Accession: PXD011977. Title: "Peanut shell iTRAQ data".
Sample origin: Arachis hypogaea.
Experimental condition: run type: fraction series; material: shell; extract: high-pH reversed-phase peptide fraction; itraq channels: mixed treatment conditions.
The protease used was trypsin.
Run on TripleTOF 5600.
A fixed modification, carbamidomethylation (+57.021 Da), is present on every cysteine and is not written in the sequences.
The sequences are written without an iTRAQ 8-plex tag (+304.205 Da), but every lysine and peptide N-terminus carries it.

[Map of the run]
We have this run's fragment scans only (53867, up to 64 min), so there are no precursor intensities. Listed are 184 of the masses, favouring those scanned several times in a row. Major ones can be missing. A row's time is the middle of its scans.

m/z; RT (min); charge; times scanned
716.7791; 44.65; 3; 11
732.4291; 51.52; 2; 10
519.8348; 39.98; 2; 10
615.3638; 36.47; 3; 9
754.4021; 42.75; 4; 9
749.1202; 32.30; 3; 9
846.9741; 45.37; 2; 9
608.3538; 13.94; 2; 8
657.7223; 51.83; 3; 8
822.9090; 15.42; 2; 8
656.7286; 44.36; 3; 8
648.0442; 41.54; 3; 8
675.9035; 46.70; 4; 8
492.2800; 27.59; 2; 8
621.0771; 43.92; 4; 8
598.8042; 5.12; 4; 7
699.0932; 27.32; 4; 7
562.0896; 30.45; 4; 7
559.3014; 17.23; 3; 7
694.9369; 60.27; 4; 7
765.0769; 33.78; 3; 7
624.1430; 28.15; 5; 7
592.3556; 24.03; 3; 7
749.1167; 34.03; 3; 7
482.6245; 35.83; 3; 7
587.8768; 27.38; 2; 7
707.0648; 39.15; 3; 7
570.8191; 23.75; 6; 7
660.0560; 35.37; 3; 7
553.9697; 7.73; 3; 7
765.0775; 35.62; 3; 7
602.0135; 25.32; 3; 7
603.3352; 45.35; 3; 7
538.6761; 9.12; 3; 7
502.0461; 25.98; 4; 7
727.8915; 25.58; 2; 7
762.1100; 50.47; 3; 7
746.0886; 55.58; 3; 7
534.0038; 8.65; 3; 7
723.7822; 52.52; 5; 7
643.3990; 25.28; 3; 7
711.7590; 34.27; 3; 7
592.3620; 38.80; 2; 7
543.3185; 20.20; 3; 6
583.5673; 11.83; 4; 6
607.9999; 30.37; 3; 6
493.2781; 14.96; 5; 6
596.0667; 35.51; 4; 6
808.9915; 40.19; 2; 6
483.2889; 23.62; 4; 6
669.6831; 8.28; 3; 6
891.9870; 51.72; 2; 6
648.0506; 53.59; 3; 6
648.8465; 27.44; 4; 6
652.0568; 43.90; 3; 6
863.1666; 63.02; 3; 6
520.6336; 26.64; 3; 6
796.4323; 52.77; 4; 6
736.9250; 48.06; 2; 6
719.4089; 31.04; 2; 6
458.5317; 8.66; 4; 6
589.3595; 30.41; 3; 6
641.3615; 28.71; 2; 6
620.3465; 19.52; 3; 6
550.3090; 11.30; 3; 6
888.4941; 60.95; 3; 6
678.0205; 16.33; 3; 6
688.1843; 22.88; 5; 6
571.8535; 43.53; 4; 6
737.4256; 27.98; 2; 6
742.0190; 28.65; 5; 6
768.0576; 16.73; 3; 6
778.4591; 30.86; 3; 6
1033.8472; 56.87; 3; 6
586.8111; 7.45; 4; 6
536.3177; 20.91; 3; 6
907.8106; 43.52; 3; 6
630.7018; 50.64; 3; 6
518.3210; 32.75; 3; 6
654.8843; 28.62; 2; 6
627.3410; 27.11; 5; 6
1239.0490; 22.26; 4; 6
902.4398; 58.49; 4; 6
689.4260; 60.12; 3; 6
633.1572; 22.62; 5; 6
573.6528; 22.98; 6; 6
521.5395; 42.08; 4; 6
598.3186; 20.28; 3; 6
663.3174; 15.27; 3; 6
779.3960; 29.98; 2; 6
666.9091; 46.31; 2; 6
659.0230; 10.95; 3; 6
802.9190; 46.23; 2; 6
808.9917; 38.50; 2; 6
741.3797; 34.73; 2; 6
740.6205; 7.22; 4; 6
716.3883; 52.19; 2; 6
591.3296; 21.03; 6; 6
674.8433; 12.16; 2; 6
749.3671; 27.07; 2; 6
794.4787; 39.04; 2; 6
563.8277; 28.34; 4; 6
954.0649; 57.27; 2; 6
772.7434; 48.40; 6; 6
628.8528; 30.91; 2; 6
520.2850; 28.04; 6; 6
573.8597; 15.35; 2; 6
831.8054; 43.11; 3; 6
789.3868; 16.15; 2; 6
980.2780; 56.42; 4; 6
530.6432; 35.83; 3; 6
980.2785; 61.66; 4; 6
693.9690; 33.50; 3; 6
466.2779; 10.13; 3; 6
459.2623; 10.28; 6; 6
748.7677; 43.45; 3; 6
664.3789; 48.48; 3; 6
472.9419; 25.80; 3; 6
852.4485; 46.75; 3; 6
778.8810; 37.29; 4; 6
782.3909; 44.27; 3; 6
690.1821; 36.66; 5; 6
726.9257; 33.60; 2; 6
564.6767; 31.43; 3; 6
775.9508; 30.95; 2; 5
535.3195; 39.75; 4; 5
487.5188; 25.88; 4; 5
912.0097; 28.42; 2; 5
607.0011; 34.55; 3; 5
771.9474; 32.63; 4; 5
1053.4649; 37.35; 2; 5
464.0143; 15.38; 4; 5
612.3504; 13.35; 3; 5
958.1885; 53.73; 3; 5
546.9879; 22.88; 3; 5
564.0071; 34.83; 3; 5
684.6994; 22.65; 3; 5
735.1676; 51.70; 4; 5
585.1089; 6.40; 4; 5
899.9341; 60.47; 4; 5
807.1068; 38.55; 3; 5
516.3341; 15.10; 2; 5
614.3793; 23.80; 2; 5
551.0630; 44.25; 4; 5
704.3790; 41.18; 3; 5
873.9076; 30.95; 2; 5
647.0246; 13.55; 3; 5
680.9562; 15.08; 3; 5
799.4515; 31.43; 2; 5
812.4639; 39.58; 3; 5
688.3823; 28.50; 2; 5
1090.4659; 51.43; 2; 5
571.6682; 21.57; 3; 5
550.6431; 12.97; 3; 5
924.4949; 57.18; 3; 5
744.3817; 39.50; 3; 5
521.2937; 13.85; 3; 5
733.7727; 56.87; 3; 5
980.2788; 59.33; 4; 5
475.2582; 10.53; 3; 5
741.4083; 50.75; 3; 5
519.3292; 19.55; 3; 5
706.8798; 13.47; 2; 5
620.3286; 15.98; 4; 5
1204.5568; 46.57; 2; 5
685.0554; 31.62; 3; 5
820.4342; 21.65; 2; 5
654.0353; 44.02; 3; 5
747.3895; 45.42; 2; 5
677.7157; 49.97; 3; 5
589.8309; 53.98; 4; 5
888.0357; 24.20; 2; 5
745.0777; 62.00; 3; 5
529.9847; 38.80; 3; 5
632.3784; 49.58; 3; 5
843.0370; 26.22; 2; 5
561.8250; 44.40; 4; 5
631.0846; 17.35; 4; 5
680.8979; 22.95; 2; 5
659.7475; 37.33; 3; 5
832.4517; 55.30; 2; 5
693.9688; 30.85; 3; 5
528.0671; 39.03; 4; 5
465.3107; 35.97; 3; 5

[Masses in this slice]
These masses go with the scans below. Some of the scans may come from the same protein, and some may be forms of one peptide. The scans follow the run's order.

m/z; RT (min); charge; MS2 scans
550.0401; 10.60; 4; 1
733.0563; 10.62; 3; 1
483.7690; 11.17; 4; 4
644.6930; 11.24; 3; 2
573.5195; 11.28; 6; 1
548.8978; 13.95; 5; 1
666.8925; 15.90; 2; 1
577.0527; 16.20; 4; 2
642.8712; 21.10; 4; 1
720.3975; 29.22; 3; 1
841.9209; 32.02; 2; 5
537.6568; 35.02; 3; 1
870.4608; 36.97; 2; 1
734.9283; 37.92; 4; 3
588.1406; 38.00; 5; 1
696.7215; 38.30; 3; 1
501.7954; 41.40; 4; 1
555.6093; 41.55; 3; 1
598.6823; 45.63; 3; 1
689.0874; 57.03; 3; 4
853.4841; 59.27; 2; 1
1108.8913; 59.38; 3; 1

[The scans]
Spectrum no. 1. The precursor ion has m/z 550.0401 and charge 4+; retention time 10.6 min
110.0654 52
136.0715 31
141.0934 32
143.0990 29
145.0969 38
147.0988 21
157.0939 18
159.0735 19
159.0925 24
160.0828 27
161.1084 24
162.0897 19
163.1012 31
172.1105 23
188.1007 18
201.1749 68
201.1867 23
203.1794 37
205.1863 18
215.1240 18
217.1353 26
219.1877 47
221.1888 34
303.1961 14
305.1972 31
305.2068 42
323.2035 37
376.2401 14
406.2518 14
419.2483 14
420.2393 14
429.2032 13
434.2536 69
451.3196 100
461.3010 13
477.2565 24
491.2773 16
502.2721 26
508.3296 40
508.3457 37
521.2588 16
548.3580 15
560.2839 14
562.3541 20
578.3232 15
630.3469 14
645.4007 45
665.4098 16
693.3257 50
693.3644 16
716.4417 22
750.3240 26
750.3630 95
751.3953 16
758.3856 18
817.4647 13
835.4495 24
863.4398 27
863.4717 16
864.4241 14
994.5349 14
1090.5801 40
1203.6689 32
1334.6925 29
Fragment assignments: {"323.20": "y3(2+)", "434.25": "b1", "451.32": "y1", "491.28": "b2", "502.27": "y7(2+)", "508.35": "y2", "645.40": "y3", "693.33": "b4", "716.44": "y4", "750.36": "b5", "835.45": "a6", "863.44": "b6", "1090.58": "y8", "1203.67": "y9", "1334.69": "y10"}
Peptide matches:
- EGSDGIMLSGETAHGK - 0.99

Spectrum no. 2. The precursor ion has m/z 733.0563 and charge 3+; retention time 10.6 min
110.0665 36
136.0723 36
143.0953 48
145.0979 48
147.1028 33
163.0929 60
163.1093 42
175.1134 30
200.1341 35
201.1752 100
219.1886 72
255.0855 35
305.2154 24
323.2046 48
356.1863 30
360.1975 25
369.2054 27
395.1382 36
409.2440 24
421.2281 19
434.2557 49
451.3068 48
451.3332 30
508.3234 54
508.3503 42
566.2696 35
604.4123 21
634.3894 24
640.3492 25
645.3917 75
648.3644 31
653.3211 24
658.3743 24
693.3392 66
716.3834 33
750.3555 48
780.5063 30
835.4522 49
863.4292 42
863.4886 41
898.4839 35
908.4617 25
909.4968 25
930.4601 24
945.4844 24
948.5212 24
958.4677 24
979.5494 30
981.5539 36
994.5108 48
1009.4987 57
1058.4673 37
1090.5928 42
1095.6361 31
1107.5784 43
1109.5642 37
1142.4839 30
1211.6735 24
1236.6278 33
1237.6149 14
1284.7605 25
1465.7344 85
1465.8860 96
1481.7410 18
Same neutral mass as scan 1, at another charge and at about the same time. Shared peaks include scan 1's b1, b4, b5, b6, y3, y3(2+) and y8.
Fragment assignments: {"305.22": "tag ion", "323.20": "y3(2+)", "409.24": "y5(2+)", "434.26": "b1", "645.39": "y3", "693.34": "b4", "750.36": "b5", "835.45": "a6", "863.43": "b6", "1090.59": "y8", "1107.58": "b8"}
Peptide matches:
- EGSDGIMLSGETAHGK - 0.90

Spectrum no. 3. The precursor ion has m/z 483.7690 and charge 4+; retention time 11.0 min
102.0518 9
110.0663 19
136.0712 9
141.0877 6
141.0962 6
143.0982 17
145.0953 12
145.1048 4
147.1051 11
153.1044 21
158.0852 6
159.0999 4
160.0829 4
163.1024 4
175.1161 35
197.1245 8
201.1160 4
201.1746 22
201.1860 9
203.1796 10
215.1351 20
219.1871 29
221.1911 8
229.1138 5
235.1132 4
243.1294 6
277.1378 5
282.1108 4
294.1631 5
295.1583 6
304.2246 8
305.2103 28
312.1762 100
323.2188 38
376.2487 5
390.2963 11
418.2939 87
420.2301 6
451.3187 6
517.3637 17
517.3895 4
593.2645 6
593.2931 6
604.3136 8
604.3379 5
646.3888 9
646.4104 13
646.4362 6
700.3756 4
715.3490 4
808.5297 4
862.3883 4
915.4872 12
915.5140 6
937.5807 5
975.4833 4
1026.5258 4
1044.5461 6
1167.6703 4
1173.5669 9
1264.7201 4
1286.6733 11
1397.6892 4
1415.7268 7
Fragment assignments: {"175.12": "y1", "305.21": "tag ion", "390.30": "a1", "418.29": "b1", "517.36": "b2", "646.41": "b3", "1173.57": "y10", "1286.67": "y11", "1397.69": "y12-H2O", "1415.73": "y12"}
Peptide matches:
- LVELYMGINYLSGR - 0.30

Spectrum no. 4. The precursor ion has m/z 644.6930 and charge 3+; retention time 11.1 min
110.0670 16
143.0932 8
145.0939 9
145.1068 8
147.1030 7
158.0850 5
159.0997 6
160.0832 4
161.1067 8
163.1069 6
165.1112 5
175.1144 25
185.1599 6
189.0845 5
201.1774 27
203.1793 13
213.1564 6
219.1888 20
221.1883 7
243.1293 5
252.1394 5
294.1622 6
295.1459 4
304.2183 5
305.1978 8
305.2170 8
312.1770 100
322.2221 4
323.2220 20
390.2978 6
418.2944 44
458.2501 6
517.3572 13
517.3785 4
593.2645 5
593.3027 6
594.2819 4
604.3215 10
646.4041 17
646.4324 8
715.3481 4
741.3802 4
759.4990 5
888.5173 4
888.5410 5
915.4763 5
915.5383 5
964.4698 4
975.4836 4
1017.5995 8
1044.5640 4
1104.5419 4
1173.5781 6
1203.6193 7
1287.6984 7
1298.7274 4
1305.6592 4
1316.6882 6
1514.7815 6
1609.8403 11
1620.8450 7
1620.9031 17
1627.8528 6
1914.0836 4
Fragment assignments: {"390.30": "a1", "418.29": "b1", "517.36": "b2", "646.40": "b3", "759.50": "b4", "1173.58": "y9", "1514.78": "y12", "1627.85": "b11-NH3"}
Peptide matches:
- LVEISYYNMARIR - 0.40

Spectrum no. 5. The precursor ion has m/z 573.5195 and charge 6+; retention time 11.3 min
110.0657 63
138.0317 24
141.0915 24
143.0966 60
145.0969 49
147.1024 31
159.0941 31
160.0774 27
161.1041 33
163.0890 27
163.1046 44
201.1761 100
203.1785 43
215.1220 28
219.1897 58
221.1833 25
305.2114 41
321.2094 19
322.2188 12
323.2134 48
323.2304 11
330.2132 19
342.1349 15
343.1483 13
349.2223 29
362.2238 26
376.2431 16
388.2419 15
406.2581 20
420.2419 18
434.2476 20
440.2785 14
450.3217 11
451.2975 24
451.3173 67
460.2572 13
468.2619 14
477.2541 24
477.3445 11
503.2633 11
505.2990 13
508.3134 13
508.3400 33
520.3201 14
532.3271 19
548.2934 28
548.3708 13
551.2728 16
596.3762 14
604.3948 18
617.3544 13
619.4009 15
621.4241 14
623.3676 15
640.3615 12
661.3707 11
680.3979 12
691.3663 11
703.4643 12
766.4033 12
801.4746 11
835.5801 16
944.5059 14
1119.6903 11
Fragment assignments: no assignments
Peptide matches: unidentified

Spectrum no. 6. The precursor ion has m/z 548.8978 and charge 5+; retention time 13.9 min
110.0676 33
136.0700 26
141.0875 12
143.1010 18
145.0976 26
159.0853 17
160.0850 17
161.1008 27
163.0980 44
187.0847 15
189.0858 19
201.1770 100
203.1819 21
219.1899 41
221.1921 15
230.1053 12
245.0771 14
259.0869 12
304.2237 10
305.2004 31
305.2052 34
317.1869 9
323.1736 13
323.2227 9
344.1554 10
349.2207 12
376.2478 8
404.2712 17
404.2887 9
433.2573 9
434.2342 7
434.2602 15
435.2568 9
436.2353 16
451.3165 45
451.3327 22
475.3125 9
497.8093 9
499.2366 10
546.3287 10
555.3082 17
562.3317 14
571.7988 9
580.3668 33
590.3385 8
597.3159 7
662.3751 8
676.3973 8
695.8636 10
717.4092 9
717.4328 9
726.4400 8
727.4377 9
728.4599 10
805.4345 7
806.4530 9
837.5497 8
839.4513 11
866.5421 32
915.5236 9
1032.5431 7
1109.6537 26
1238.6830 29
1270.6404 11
Fragment assignments: {"434.26": "b1", "451.32": "y1", "497.81": "b3(2+)", "546.33": "b4-H2O(2+)", "571.80": "y6-H2O(2+)", "580.37": "y2", "676.40": "b6(2+)", "717.41": "y3", "805.43": "int. KQDE", "866.54": "b2", "1032.54": "y5", "1109.65": "b4", "1238.68": "b5", "1270.64": "y7-H2O"}
Peptide matches:
- EKQDELTQQWEHEK - 0.99

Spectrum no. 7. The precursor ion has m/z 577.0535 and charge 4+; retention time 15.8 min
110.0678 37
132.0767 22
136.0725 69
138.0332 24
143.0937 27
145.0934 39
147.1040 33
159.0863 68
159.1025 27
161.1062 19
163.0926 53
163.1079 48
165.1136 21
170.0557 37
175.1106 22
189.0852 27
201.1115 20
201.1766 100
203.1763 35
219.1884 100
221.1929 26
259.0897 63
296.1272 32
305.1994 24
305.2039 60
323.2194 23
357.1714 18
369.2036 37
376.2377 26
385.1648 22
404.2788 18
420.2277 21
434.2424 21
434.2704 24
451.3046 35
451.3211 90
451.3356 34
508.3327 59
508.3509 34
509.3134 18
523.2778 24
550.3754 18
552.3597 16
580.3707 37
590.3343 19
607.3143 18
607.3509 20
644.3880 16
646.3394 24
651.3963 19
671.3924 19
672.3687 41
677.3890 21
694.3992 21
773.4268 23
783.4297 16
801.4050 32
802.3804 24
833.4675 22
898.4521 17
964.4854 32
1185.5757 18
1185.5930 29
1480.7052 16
Fragment assignments: {"451.32": "y1", "508.33": "y2", "672.37": "b3", "677.39": "y3-NH3", "801.41": "b4", "898.45": "b5", "1185.58": "b8", "1480.71": "b11-H2O"}
Peptide matches:
- ETHEPTGEPESLWGK - 0.90

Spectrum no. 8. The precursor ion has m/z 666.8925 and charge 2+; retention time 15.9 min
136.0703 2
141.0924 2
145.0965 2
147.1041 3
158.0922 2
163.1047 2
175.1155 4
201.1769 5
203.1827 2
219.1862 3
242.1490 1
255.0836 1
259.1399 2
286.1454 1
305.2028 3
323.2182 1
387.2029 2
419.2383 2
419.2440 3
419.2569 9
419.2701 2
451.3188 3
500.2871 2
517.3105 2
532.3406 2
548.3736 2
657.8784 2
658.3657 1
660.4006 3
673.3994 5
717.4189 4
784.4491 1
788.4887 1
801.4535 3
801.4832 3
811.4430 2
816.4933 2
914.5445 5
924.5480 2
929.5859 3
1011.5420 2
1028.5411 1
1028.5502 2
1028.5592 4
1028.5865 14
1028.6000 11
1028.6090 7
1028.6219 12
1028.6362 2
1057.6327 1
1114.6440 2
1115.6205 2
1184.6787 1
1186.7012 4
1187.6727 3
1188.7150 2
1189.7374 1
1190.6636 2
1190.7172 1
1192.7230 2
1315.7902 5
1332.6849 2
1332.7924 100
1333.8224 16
Fragment assignments: {"158.09": "y1-NH3", "259.14": "y2-NH3", "387.20": "y3-NH3", "419.26": "b1", "500.29": "y4-NH3", "517.31": "y4", "532.34": "b2", "660.40": "b3", "673.40": "y6", "717.42": "b4", "801.45": "y7", "816.49": "b5", "914.54": "y8", "1057.63": "b7", "1332.79": "parent"}
Peptide matches:
- NIQGVLQTR - 0.99

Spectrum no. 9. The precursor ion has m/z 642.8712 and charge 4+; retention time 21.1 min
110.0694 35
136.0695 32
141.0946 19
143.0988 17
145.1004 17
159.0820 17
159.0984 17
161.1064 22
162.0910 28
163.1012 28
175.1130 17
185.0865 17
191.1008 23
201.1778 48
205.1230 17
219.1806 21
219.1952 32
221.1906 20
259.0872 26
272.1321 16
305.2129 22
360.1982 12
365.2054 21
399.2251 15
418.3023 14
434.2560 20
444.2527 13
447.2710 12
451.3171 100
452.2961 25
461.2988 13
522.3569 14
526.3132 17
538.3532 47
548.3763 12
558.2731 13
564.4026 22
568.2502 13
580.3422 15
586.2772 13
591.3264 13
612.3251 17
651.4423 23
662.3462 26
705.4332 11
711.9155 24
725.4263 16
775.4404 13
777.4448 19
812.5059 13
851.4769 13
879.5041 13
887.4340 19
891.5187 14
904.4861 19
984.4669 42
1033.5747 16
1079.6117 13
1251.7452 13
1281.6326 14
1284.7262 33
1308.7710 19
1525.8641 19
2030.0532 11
Fragment assignments: {"110.07": "Imm-H", "305.21": "tag ion", "451.32": "y1", "526.31": "b4(2+)", "564.40": "y2", "711.92": "b8(2+)", "777.44": "b9(2+)", "812.51": "y4-NH3", "1251.75": "b6", "1284.73": "parent(2+)", "1308.77": "b7"}
Peptide matches:
- KAQDLSGNMWQHLK - 0.85

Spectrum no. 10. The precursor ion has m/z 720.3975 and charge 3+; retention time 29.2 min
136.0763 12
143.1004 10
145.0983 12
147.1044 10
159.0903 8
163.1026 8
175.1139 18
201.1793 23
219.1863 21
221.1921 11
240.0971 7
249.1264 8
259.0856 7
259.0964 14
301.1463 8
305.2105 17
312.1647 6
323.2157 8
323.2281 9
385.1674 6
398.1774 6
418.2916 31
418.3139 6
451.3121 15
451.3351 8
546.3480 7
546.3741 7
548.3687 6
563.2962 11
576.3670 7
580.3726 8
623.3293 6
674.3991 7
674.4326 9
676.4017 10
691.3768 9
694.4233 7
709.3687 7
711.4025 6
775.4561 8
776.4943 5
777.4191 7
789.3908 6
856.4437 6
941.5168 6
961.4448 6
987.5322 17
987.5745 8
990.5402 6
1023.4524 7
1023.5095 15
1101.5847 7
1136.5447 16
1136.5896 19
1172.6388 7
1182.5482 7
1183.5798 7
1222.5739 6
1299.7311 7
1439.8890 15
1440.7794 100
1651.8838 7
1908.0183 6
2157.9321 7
Fragment assignments: {"418.29": "b1", "546.35": "b2", "563.30": "y5", "775.46": "y7", "987.53": "y9", "1101.58": "y10", "1172.64": "b7"}
Peptide matches:
- LQQQQQNPDVIGSMLR - 0.75

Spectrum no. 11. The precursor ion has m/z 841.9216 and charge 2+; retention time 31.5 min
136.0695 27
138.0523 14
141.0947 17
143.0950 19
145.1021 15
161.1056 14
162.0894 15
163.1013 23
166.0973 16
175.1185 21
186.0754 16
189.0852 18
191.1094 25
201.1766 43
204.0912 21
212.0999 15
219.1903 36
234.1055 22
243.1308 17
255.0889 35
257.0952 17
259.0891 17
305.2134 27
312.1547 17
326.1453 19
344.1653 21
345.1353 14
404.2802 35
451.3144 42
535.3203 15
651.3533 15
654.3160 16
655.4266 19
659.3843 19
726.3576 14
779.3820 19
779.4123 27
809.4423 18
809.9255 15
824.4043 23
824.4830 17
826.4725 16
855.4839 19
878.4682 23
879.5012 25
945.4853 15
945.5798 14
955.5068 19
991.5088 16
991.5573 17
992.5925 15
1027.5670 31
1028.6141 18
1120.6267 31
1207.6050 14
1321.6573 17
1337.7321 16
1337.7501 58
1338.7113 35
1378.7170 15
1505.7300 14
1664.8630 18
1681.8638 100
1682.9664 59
Fragment assignments: {"234.11": "y2", "305.21": "tag ion", "345.14": "y3-NH3", "404.28": "b1", "535.32": "b2", "779.38": "b4", "878.47": "b5", "991.56": "b6", "1207.61": "b8", "1321.66": "b9"}
Peptide matches:
- VMDEVLESNQTN - 0.90

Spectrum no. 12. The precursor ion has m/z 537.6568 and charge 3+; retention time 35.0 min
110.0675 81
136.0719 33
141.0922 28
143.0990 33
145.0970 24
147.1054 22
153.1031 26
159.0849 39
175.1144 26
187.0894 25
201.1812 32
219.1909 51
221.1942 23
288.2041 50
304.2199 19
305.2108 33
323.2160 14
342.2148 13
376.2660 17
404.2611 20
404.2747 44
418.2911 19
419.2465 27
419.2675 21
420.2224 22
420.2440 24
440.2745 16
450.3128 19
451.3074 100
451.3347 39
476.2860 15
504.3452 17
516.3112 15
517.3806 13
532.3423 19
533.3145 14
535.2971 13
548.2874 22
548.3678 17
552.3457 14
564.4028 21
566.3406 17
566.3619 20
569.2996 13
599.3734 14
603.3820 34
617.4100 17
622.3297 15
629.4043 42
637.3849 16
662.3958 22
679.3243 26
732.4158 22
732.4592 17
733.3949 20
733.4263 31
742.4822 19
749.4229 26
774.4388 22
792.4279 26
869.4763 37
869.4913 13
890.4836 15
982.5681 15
Fragment assignments: {"288.20": "y2", "305.21": "tag ion", "440.27": "y7(2+)", "504.35": "a2", "516.31": "y4", "532.34": "b2", "603.38": "b3", "629.40": "y5", "732.42": "b4", "742.48": "y6", "869.48": "b5", "982.57": "b6"}
Peptide matches:
- NLAEHILIDIR - 0.99

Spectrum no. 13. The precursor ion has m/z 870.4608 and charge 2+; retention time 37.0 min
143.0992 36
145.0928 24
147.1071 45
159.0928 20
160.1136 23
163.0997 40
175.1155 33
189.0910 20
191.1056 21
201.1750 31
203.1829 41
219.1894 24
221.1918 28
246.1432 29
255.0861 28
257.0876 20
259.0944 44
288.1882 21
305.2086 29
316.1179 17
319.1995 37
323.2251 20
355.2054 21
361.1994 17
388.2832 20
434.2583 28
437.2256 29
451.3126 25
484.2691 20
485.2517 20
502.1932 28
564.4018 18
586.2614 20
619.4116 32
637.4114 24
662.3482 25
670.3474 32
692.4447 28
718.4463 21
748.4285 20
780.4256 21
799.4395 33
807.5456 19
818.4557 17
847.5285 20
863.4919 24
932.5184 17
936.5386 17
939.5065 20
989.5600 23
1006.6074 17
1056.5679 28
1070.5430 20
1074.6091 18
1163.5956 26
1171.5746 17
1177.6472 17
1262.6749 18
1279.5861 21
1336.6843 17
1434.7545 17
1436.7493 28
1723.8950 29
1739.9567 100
Fragment assignments: no assignments
Peptide matches: unassigned

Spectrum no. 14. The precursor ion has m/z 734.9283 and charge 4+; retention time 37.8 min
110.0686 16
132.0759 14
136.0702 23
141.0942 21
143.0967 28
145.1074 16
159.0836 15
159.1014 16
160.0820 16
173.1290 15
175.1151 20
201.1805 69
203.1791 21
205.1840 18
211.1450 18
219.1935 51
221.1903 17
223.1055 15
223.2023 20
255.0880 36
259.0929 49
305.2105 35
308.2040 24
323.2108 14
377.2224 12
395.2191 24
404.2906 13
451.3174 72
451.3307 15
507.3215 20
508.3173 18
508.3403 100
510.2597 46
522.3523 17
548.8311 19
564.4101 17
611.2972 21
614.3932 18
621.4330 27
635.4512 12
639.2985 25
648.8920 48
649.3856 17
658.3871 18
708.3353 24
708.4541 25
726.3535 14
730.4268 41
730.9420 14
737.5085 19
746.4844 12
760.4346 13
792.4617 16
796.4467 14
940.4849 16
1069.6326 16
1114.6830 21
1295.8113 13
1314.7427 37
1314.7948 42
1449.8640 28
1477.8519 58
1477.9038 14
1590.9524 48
Fragment assignments: {"451.32": "y1", "507.32": "b3(2+)", "508.34": "y2", "510.26": "int. PPLSD", "548.83": "b4-H2O(2+)", "614.39": "b5(2+)", "621.43": "y3", "648.89": "b6-H2O(2+)", "649.39": "b6-NH3(2+)", "708.45": "y4", "730.43": "y11(2+)", "737.51": "b1", "1114.68": "b4", "1314.79": "b6", "1449.86": "a7", "1477.85": "b7", "1590.95": "b8"}
Peptide matches:
- KFETLSYLPPLSDESIGK - 0.99

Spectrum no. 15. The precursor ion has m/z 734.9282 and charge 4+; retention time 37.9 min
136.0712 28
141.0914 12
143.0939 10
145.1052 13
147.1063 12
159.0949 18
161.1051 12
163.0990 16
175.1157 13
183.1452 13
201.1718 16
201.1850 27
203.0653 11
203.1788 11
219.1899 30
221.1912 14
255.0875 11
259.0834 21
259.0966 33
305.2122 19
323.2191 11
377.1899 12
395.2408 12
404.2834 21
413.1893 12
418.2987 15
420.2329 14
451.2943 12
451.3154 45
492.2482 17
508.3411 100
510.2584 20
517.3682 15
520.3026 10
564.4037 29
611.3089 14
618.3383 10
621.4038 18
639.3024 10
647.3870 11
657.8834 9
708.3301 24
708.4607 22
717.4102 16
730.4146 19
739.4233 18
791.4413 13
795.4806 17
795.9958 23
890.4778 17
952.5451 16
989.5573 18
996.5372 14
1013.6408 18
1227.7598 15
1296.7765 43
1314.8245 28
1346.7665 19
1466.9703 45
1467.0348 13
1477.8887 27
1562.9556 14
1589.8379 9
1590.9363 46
The same precursor as scan 14 and at about the same time. Shared peaks include that scan's b8, y1, y2, y4 and y11(2+).
Fragment assignments: {"305.21": "tag ion", "451.32": "y1", "508.34": "y2", "510.26": "int. PPLSD", "639.30": "int. PPLSDE", "708.46": "y4", "730.41": "y11(2+)", "739.42": "b7(2+)", "1013.64": "b3", "1227.76": "b5", "1296.78": "b6-H2O", "1346.77": "y10", "1590.94": "b8"}
Peptide matches:
- KFETLSYLPPLSDESIGK - 0.90

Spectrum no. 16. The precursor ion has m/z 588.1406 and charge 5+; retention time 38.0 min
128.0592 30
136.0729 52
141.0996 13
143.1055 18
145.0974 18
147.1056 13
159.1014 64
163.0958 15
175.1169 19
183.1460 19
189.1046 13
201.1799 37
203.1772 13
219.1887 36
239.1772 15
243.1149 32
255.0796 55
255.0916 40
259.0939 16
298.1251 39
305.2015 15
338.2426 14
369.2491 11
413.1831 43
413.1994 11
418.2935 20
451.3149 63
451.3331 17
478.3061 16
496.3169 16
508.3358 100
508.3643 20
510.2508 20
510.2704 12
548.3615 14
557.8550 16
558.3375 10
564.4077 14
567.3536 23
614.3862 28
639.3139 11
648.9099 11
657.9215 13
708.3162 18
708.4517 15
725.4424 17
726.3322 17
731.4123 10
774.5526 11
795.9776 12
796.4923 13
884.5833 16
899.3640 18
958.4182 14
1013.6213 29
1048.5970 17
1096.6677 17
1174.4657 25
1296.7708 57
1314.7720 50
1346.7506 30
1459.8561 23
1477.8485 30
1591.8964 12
Same neutral mass as scan 15, at another charge and at about the same time. Recurring here: scan 15's b3, y1, y2, y4 and y10.
Fragment assignments: {"136.07": "Imm-Y", "413.20": "int. PLSD", "451.31": "y1", "508.34": "y2", "614.39": "b5(2+)", "708.45": "y4", "795.98": "b8(2+)", "884.58": "b2", "1013.62": "b3", "1096.67": "b4-H2O", "1296.77": "b6-H2O", "1314.77": "b6", "1346.75": "y10", "1459.86": "y11", "1477.85": "b7"}
Peptide matches:
- KFETLSYLPPLSDESIGK - 0.99

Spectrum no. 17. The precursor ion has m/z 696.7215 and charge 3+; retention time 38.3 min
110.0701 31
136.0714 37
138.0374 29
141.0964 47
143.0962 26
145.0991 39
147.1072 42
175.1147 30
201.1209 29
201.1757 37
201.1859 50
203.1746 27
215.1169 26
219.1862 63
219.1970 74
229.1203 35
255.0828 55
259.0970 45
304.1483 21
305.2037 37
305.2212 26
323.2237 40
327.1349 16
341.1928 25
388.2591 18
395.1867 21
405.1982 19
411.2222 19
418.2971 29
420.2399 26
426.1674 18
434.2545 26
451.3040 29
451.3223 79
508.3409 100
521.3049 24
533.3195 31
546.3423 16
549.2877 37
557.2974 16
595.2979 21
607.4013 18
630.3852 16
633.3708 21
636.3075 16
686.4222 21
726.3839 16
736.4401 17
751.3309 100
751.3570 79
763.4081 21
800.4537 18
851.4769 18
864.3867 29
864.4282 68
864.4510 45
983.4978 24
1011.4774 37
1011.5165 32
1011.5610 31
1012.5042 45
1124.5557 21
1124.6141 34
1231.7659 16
Fragment assignments: {"434.25": "b1", "451.32": "y1", "508.34": "y2", "549.29": "b2", "607.40": "y3", "636.31": "b3", "736.44": "y4", "751.33": "b4", "851.48": "y5", "864.43": "b5", "983.50": "a6", "1011.48": "b6", "1124.56": "b7"}
Peptide matches:
- EDSDLFIIDEVGK - 0.99

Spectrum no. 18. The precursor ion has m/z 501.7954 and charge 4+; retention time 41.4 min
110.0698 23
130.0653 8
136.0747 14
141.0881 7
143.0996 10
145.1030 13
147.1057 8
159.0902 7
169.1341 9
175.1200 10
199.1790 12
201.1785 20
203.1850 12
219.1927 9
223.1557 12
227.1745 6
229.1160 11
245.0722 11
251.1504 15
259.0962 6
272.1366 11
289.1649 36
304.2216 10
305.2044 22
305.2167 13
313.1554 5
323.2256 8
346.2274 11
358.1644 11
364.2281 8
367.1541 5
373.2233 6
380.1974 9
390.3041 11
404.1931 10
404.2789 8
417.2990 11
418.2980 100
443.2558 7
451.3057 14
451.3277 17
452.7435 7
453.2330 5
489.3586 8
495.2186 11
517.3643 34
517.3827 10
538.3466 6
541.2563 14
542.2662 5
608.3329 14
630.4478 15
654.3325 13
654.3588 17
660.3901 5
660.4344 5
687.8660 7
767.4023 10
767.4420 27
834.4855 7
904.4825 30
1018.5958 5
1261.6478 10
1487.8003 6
Fragment assignments: {"110.07": "Imm-H", "175.12": "y1", "223.16": "int. IH-CO", "227.17": "int. II", "251.15": "int. IH", "272.14": "y2-NH3", "289.16": "y2", "305.22": "tag ion", "358.16": "int. IDE", "380.20": "int. EIH", "390.30": "a1", "404.19": "y3", "418.30": "b1", "452.74": "y7(2+)", "517.36": "b2", "541.26": "y4", "630.45": "b3", "654.33": "y5", "687.87": "y11(2+)", "767.40": "y6", "904.48": "y7", "1261.65": "y10", "1487.80": "y12"}
Peptide matches:
- LVIIDEIHLLHDNR - 0.99

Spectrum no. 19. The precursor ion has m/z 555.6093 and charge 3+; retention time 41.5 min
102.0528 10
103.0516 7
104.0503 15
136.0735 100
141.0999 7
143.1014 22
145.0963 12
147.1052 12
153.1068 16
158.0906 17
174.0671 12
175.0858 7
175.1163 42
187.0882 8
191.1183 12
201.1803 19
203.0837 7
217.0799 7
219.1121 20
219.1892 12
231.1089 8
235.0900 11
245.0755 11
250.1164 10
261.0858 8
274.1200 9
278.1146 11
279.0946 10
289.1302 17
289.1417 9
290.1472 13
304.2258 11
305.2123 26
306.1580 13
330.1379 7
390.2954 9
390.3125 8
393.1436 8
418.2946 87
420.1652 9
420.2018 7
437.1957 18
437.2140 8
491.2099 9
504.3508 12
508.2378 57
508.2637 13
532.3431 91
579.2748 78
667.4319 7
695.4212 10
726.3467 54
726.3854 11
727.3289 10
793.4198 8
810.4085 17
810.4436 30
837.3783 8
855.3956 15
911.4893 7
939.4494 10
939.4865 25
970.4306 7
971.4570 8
Fragment assignments: {"104.05": "Imm-M", "136.07": "Imm-Y", "158.09": "y1-NH3", "175.12": "y1", "191.12": "int. FA-CO", "203.08": "int. AM", "219.11": "int. FA", "245.08": "int. DE", "278.11": "int. NY", "289.13": "y2-NH3", "305.21": "tag ion", "306.16": "y2", "390.30": "a1", "393.14": "int. NYD", "418.29": "b1", "420.17": "y3-NH3", "437.20": "y3", "491.21": "y4-NH3", "504.35": "a2", "508.24": "y4", "532.34": "b2", "579.27": "y5", "726.35": "y6", "810.44": "b4", "837.38": "y7-H2O", "855.40": "y7", "939.49": "b5", "970.43": "y8"}
Peptide matches:
- INYDEFAAMMR - 0.99

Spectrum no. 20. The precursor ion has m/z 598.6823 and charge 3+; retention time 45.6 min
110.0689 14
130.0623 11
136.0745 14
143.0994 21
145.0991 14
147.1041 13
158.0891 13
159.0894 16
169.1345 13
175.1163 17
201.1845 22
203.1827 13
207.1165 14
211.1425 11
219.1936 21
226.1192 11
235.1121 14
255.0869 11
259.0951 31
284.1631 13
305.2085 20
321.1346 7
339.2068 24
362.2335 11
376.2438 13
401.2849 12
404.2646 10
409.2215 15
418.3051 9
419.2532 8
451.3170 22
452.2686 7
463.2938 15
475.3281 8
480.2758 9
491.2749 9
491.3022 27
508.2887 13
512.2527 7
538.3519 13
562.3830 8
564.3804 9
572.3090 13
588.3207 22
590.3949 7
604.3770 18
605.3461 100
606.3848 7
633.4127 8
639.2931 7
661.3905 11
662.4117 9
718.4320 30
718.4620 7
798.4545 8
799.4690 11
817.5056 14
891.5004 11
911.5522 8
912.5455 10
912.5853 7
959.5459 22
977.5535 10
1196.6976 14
Fragment assignments: {"159.09": "Imm-W", "175.12": "y1", "284.16": "int. PVS", "409.22": "y3", "463.29": "a1", "491.30": "b1", "508.29": "y4", "588.32": "y5-NH3", "604.38": "b2", "605.35": "y5", "633.41": "a3", "661.39": "b3", "718.43": "y6", "799.47": "y7-H2O", "817.51": "y7", "959.55": "b6-H2O", "977.55": "b6"}
Peptide matches:
- WLGSQTVLPVSFR - 0.99

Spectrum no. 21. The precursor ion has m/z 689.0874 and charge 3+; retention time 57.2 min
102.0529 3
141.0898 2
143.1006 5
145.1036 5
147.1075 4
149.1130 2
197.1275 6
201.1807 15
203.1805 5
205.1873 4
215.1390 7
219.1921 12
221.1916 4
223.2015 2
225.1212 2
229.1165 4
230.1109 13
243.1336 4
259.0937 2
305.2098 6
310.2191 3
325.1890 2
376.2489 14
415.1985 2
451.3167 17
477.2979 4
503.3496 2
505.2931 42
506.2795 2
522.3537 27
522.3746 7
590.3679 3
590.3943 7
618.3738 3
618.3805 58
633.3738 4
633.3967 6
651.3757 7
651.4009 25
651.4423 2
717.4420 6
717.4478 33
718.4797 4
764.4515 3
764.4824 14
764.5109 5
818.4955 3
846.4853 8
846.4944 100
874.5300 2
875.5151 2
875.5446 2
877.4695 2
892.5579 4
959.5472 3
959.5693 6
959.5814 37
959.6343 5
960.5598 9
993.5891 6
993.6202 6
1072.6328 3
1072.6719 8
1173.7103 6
Fragment assignments: {"305.21": "tag ion", "376.25": "b1", "451.32": "y1", "477.30": "a2", "505.29": "b2", "522.35": "y2", "618.37": "b3", "633.40": "y3-H2O", "651.40": "y3", "717.44": "b4", "764.48": "y4", "818.50": "a5", "846.49": "b5", "874.53": "y5-H2O", "875.52": "y5-NH3", "959.57": "b6", "993.59": "y6", "1173.71": "b8"}
Peptide matches:
- AEIVELITQLEAK - 0.99

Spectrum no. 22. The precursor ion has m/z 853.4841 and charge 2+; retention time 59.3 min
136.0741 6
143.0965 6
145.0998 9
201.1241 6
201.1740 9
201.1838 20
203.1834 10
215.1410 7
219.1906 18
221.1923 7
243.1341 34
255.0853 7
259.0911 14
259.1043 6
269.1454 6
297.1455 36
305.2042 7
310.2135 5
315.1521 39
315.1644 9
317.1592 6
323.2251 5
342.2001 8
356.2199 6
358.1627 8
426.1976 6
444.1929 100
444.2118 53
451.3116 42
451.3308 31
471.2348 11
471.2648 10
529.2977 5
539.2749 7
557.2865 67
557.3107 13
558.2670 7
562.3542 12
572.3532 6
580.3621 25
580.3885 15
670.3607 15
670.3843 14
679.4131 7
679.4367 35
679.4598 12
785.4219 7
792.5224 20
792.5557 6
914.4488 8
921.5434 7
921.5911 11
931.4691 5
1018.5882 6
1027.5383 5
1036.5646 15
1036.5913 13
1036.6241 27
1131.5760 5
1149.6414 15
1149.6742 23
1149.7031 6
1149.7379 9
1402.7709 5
Fragment assignments: {"451.31": "y1", "562.35": "y2-H2O", "580.36": "y2", "679.44": "y3", "792.52": "y4", "914.45": "b5", "921.54": "y5", "1027.54": "b6"}
Peptide matches:
- MPDHELVEK - 0.55
- MPHDELVEK - 0.15
The peaks leave doubt about the order of one residue pair.

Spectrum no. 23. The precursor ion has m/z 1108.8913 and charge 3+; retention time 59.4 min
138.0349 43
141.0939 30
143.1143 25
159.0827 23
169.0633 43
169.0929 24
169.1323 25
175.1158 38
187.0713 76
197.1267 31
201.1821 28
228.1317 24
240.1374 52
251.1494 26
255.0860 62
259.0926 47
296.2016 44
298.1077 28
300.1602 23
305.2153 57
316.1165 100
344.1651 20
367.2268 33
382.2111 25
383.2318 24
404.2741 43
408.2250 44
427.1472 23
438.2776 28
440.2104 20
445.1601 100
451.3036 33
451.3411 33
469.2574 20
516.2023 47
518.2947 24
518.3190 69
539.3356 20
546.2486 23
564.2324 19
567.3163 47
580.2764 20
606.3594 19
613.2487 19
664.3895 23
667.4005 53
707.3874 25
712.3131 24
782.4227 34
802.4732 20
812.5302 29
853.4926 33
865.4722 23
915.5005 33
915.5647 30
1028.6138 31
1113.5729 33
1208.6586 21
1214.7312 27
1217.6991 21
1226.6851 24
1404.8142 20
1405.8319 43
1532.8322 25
Fragment assignments: no assignments
Peptide matches: unknown

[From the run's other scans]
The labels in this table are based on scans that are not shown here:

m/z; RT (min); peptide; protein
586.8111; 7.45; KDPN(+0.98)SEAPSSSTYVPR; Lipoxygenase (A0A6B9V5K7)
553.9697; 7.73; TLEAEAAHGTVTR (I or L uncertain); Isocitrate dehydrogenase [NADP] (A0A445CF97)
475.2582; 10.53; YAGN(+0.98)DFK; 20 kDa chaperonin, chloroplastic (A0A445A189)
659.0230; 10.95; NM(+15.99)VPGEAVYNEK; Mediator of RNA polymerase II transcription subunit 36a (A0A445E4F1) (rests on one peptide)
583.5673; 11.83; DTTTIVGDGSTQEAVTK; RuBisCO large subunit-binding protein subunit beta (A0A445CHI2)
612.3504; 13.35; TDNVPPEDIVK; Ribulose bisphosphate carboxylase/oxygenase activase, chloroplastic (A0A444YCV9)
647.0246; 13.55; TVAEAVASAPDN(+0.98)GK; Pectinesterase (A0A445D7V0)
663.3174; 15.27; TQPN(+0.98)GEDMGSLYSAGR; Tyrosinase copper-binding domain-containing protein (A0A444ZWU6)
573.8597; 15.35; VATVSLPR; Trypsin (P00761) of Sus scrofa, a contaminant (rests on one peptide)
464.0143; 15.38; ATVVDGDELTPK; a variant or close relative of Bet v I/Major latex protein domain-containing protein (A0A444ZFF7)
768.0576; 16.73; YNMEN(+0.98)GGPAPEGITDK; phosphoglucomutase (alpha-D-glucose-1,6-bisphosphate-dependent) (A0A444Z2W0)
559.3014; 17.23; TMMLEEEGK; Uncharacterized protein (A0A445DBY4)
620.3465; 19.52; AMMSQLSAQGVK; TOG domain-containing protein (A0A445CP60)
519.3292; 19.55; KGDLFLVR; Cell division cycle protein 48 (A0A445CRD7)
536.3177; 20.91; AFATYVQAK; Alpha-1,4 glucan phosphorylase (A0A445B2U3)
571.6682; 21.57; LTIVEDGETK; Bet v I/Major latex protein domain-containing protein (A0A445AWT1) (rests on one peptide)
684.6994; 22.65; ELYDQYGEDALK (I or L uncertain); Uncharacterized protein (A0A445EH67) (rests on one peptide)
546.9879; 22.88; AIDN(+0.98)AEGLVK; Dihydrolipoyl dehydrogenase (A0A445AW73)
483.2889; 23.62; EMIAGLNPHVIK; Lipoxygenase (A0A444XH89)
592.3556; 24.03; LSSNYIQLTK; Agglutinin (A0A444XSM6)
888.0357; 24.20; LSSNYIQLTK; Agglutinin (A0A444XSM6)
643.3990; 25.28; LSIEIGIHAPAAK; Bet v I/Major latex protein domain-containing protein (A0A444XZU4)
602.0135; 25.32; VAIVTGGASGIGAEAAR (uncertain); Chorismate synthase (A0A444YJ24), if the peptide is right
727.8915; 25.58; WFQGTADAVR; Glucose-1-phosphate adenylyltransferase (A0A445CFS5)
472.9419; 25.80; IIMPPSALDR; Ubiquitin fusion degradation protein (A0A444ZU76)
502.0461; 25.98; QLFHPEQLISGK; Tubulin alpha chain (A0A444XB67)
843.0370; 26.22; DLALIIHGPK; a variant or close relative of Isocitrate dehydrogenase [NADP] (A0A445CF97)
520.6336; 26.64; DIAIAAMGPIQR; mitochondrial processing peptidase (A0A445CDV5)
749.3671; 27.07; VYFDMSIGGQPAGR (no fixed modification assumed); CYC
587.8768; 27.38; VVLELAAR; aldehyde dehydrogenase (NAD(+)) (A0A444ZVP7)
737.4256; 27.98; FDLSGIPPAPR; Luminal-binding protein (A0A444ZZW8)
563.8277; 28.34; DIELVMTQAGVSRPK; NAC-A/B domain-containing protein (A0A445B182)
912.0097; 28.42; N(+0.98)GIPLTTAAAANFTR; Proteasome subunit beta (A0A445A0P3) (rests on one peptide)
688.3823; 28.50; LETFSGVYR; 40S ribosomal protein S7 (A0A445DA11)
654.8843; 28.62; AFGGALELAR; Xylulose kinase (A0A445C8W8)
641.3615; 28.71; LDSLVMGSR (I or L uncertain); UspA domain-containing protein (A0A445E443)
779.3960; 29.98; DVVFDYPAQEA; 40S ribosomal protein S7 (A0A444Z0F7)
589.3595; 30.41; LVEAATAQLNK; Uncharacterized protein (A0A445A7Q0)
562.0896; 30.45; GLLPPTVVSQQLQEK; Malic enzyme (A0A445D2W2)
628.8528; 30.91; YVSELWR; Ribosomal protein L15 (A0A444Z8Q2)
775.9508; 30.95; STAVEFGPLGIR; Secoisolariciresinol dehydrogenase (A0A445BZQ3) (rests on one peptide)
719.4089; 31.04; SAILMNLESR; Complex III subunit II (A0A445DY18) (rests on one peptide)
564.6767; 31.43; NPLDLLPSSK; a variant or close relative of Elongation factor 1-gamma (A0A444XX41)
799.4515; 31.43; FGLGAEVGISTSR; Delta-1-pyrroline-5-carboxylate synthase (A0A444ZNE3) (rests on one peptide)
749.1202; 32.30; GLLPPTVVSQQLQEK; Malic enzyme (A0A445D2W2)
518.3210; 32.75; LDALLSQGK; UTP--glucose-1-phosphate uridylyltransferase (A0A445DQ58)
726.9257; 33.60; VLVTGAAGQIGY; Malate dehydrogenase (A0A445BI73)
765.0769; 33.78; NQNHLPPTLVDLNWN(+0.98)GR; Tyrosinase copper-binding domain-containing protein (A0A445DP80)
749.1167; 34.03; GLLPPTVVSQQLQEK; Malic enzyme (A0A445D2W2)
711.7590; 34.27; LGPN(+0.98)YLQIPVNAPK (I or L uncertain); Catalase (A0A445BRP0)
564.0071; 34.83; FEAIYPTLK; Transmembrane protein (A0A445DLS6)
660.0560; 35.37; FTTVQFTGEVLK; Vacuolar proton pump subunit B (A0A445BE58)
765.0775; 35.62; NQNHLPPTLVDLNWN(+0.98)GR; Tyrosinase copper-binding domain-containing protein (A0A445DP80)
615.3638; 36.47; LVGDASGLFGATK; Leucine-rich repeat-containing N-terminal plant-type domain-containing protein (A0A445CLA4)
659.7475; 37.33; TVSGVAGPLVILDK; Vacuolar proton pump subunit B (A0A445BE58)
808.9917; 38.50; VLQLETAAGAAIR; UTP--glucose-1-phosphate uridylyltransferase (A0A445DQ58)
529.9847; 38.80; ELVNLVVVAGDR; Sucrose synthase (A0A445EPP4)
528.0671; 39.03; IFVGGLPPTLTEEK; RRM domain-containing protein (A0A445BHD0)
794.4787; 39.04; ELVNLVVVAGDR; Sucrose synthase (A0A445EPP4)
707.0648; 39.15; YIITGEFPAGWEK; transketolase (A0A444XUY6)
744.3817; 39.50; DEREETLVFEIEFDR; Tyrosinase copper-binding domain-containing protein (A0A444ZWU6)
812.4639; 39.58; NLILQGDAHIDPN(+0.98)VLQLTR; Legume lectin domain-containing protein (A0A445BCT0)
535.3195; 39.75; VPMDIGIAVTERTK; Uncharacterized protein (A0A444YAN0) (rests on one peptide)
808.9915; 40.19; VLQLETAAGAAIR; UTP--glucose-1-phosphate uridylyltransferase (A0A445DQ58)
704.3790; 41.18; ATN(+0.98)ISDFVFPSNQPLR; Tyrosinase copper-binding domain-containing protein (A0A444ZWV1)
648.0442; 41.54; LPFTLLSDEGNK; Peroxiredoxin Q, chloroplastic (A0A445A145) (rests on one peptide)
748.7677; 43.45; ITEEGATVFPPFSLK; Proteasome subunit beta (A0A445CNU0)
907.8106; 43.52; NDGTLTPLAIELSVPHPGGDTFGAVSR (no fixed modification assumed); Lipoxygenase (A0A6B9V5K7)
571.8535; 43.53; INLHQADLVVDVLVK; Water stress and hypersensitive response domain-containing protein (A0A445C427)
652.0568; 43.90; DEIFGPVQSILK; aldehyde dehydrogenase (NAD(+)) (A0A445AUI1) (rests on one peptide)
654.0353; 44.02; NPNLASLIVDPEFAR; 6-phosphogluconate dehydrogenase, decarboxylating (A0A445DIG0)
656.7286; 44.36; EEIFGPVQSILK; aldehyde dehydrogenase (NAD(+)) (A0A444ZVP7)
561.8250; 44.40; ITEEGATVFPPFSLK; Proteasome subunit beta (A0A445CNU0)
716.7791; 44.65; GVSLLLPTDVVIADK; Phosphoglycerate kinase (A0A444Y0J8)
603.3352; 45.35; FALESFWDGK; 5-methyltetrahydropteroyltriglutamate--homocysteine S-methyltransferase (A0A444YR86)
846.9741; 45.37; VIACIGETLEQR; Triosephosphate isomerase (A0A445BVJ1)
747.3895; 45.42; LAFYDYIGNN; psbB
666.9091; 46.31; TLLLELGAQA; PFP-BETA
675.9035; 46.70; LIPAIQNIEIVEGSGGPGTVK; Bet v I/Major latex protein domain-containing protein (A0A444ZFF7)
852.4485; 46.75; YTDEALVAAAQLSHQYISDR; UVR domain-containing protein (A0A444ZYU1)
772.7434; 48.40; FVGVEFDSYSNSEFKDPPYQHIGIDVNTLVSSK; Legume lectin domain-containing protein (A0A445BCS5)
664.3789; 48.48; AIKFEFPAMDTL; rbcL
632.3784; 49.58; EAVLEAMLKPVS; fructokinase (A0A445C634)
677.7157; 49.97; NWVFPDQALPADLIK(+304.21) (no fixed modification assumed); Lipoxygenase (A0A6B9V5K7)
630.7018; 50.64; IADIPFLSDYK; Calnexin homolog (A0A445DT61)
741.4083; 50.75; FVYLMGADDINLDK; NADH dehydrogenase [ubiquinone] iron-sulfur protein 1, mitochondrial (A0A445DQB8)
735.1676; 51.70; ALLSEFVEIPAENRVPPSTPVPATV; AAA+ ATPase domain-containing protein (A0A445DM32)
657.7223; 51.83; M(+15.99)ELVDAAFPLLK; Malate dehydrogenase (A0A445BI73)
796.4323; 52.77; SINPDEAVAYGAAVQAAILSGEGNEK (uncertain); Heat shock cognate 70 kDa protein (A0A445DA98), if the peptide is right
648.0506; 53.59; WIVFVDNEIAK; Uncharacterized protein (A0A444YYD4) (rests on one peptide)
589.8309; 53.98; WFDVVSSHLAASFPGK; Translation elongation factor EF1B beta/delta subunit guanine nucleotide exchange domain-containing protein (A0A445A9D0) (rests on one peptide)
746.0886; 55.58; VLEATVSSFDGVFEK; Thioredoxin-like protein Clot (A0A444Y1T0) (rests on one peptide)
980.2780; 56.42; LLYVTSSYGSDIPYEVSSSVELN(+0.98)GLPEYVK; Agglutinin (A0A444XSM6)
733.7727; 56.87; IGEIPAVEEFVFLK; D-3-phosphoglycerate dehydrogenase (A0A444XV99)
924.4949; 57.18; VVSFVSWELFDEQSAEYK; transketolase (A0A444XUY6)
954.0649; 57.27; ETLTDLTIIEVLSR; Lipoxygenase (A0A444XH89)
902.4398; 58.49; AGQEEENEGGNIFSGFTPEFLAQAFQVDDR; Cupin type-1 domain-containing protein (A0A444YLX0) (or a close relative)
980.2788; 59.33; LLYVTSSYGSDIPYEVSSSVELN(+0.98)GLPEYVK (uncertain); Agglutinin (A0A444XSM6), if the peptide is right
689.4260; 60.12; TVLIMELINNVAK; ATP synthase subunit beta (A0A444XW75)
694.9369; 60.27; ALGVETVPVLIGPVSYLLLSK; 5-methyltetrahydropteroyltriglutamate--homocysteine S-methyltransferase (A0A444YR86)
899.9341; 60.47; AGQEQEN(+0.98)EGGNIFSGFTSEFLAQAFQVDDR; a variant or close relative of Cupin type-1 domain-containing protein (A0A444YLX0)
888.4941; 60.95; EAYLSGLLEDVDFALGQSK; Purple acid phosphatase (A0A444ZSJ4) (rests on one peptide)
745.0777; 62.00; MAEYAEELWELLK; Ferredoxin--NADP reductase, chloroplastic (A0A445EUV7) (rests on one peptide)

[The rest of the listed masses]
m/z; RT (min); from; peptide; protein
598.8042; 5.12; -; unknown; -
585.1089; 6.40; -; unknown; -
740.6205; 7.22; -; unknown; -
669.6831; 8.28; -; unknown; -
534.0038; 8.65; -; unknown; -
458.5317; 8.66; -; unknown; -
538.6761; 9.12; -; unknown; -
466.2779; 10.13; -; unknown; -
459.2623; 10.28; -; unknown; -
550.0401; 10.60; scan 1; EGSDGIMLSGETAHGK; Pyruvate kinase (A0A6B9VHT6)
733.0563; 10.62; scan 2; EGSDGIMLSGETAHGK; Pyruvate kinase (A0A6B9VHT6)
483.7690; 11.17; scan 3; LVELYMGINYLSGR (only a guess); -
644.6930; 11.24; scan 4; LVEISYYNMARIR (only a guess); SEC7 domain-containing protein (A0A444ZAW5), if the peptide is right
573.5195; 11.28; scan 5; unknown; -
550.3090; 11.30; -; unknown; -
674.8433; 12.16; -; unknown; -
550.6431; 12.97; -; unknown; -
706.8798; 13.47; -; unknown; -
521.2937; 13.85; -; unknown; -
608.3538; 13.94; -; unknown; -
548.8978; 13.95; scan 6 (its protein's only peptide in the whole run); EKQDELTQQWEHEK; Clp R domain-containing protein (A0A444X8J1) (rests on one peptide)
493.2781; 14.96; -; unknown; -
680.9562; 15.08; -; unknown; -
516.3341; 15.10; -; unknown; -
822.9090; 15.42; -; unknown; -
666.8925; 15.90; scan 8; NIQGVLQTR; GRAM domain-containing protein (A0A445BTK8)
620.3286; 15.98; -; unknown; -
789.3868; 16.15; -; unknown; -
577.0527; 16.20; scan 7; ETHEPTGEPESLWGK; RNA helicase (A0A445E5A4)
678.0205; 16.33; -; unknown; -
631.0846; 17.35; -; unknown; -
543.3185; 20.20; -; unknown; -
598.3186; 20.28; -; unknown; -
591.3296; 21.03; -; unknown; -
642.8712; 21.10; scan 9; KAQDLSGNMWQHLK; GRAM domain-containing protein (A0A445BTK8)
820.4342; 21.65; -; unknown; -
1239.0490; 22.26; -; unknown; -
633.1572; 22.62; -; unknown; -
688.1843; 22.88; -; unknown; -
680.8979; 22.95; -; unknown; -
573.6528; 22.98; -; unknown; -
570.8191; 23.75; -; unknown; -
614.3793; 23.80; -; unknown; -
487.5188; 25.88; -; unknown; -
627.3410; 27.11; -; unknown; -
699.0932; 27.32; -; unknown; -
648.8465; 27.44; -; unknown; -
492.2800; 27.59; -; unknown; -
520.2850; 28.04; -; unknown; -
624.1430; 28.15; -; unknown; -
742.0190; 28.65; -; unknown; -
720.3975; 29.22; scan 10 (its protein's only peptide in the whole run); LQQQQQNPDVIGSMLR (uncertain); Late embryogenesis abundant protein ECP63-like domain-containing protein (A0A445CQ32), if the peptide is right (rests on one peptide)
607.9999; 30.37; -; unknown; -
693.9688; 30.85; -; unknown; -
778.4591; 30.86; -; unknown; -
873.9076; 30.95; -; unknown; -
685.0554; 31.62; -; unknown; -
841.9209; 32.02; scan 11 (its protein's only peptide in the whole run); VMDEVLESNQTN; Benzyl alcohol O-benzoyltransferase (A0A445BJY0) (rests on one peptide)
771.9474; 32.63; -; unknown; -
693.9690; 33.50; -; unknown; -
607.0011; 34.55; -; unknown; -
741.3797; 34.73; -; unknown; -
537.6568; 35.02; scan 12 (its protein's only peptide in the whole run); NLAEHILIDIR; Reticulon-like protein (A0A444ZSR5) (rests on one peptide)
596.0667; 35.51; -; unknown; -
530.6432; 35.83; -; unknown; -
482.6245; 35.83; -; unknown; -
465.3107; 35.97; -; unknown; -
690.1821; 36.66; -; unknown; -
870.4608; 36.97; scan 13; unknown; -
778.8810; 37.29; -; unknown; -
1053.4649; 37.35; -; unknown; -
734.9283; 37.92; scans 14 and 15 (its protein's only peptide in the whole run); KFETLSYLPPLSDESIGK; RBCS (rests on one peptide)
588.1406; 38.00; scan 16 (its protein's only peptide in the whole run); KFETLSYLPPLSDESIGK; RBCS (rests on one peptide)
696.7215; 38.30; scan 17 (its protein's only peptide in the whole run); EDSDLFIIDEVGK; Uncharacterized protein (A0A444WV05) (rests on one peptide)
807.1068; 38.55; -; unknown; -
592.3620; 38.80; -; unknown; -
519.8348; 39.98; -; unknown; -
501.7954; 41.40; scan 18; LVIIDEIHLLHDNR; RNA helicase (A0A445E5A4)
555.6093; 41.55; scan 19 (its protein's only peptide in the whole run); INYDEFAAMMR; non-specific serine/threonine protein kinase (A0A445D743) (rests on one peptide)
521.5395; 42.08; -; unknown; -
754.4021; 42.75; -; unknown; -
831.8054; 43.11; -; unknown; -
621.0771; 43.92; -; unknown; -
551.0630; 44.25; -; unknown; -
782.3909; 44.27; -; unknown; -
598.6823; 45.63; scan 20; WLGSQTVLPVSFR; RNA helicase (A0A445E5A4)
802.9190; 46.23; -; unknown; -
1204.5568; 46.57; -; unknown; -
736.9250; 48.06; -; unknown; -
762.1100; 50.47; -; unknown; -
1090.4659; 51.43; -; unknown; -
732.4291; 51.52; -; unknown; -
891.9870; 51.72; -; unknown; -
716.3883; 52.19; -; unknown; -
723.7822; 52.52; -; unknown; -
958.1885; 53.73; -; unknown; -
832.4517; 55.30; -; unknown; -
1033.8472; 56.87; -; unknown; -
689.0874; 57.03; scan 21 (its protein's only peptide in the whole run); AEIVELITQLEAK; Plastid lipid-associated protein/fibrillin conserved domain-containing protein (A0A445DJV5) (rests on one peptide)
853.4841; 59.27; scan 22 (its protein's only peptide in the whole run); MPDHELVEK (uncertain); acetyl-CoA carboxytransferase (A0A444ZM41), if the peptide is right (rests on one peptide)
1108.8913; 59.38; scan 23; unknown; -
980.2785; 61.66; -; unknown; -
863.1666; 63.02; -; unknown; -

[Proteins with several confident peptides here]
- Scans 7, 18 and 20: 3 peptides of RNA helicase (Ahy_A02g004964, A0A445E5A4). These scans cover residues 35-49, 645-658 and 1345-1357 of its 2215 residues.
- Scans 8 and 9: 2 peptides of GRAM domain-containing protein (Ahy_A08g038490, A0A445BTK8). These scans cover residues 128-141 and 302-310 of its 310 residues.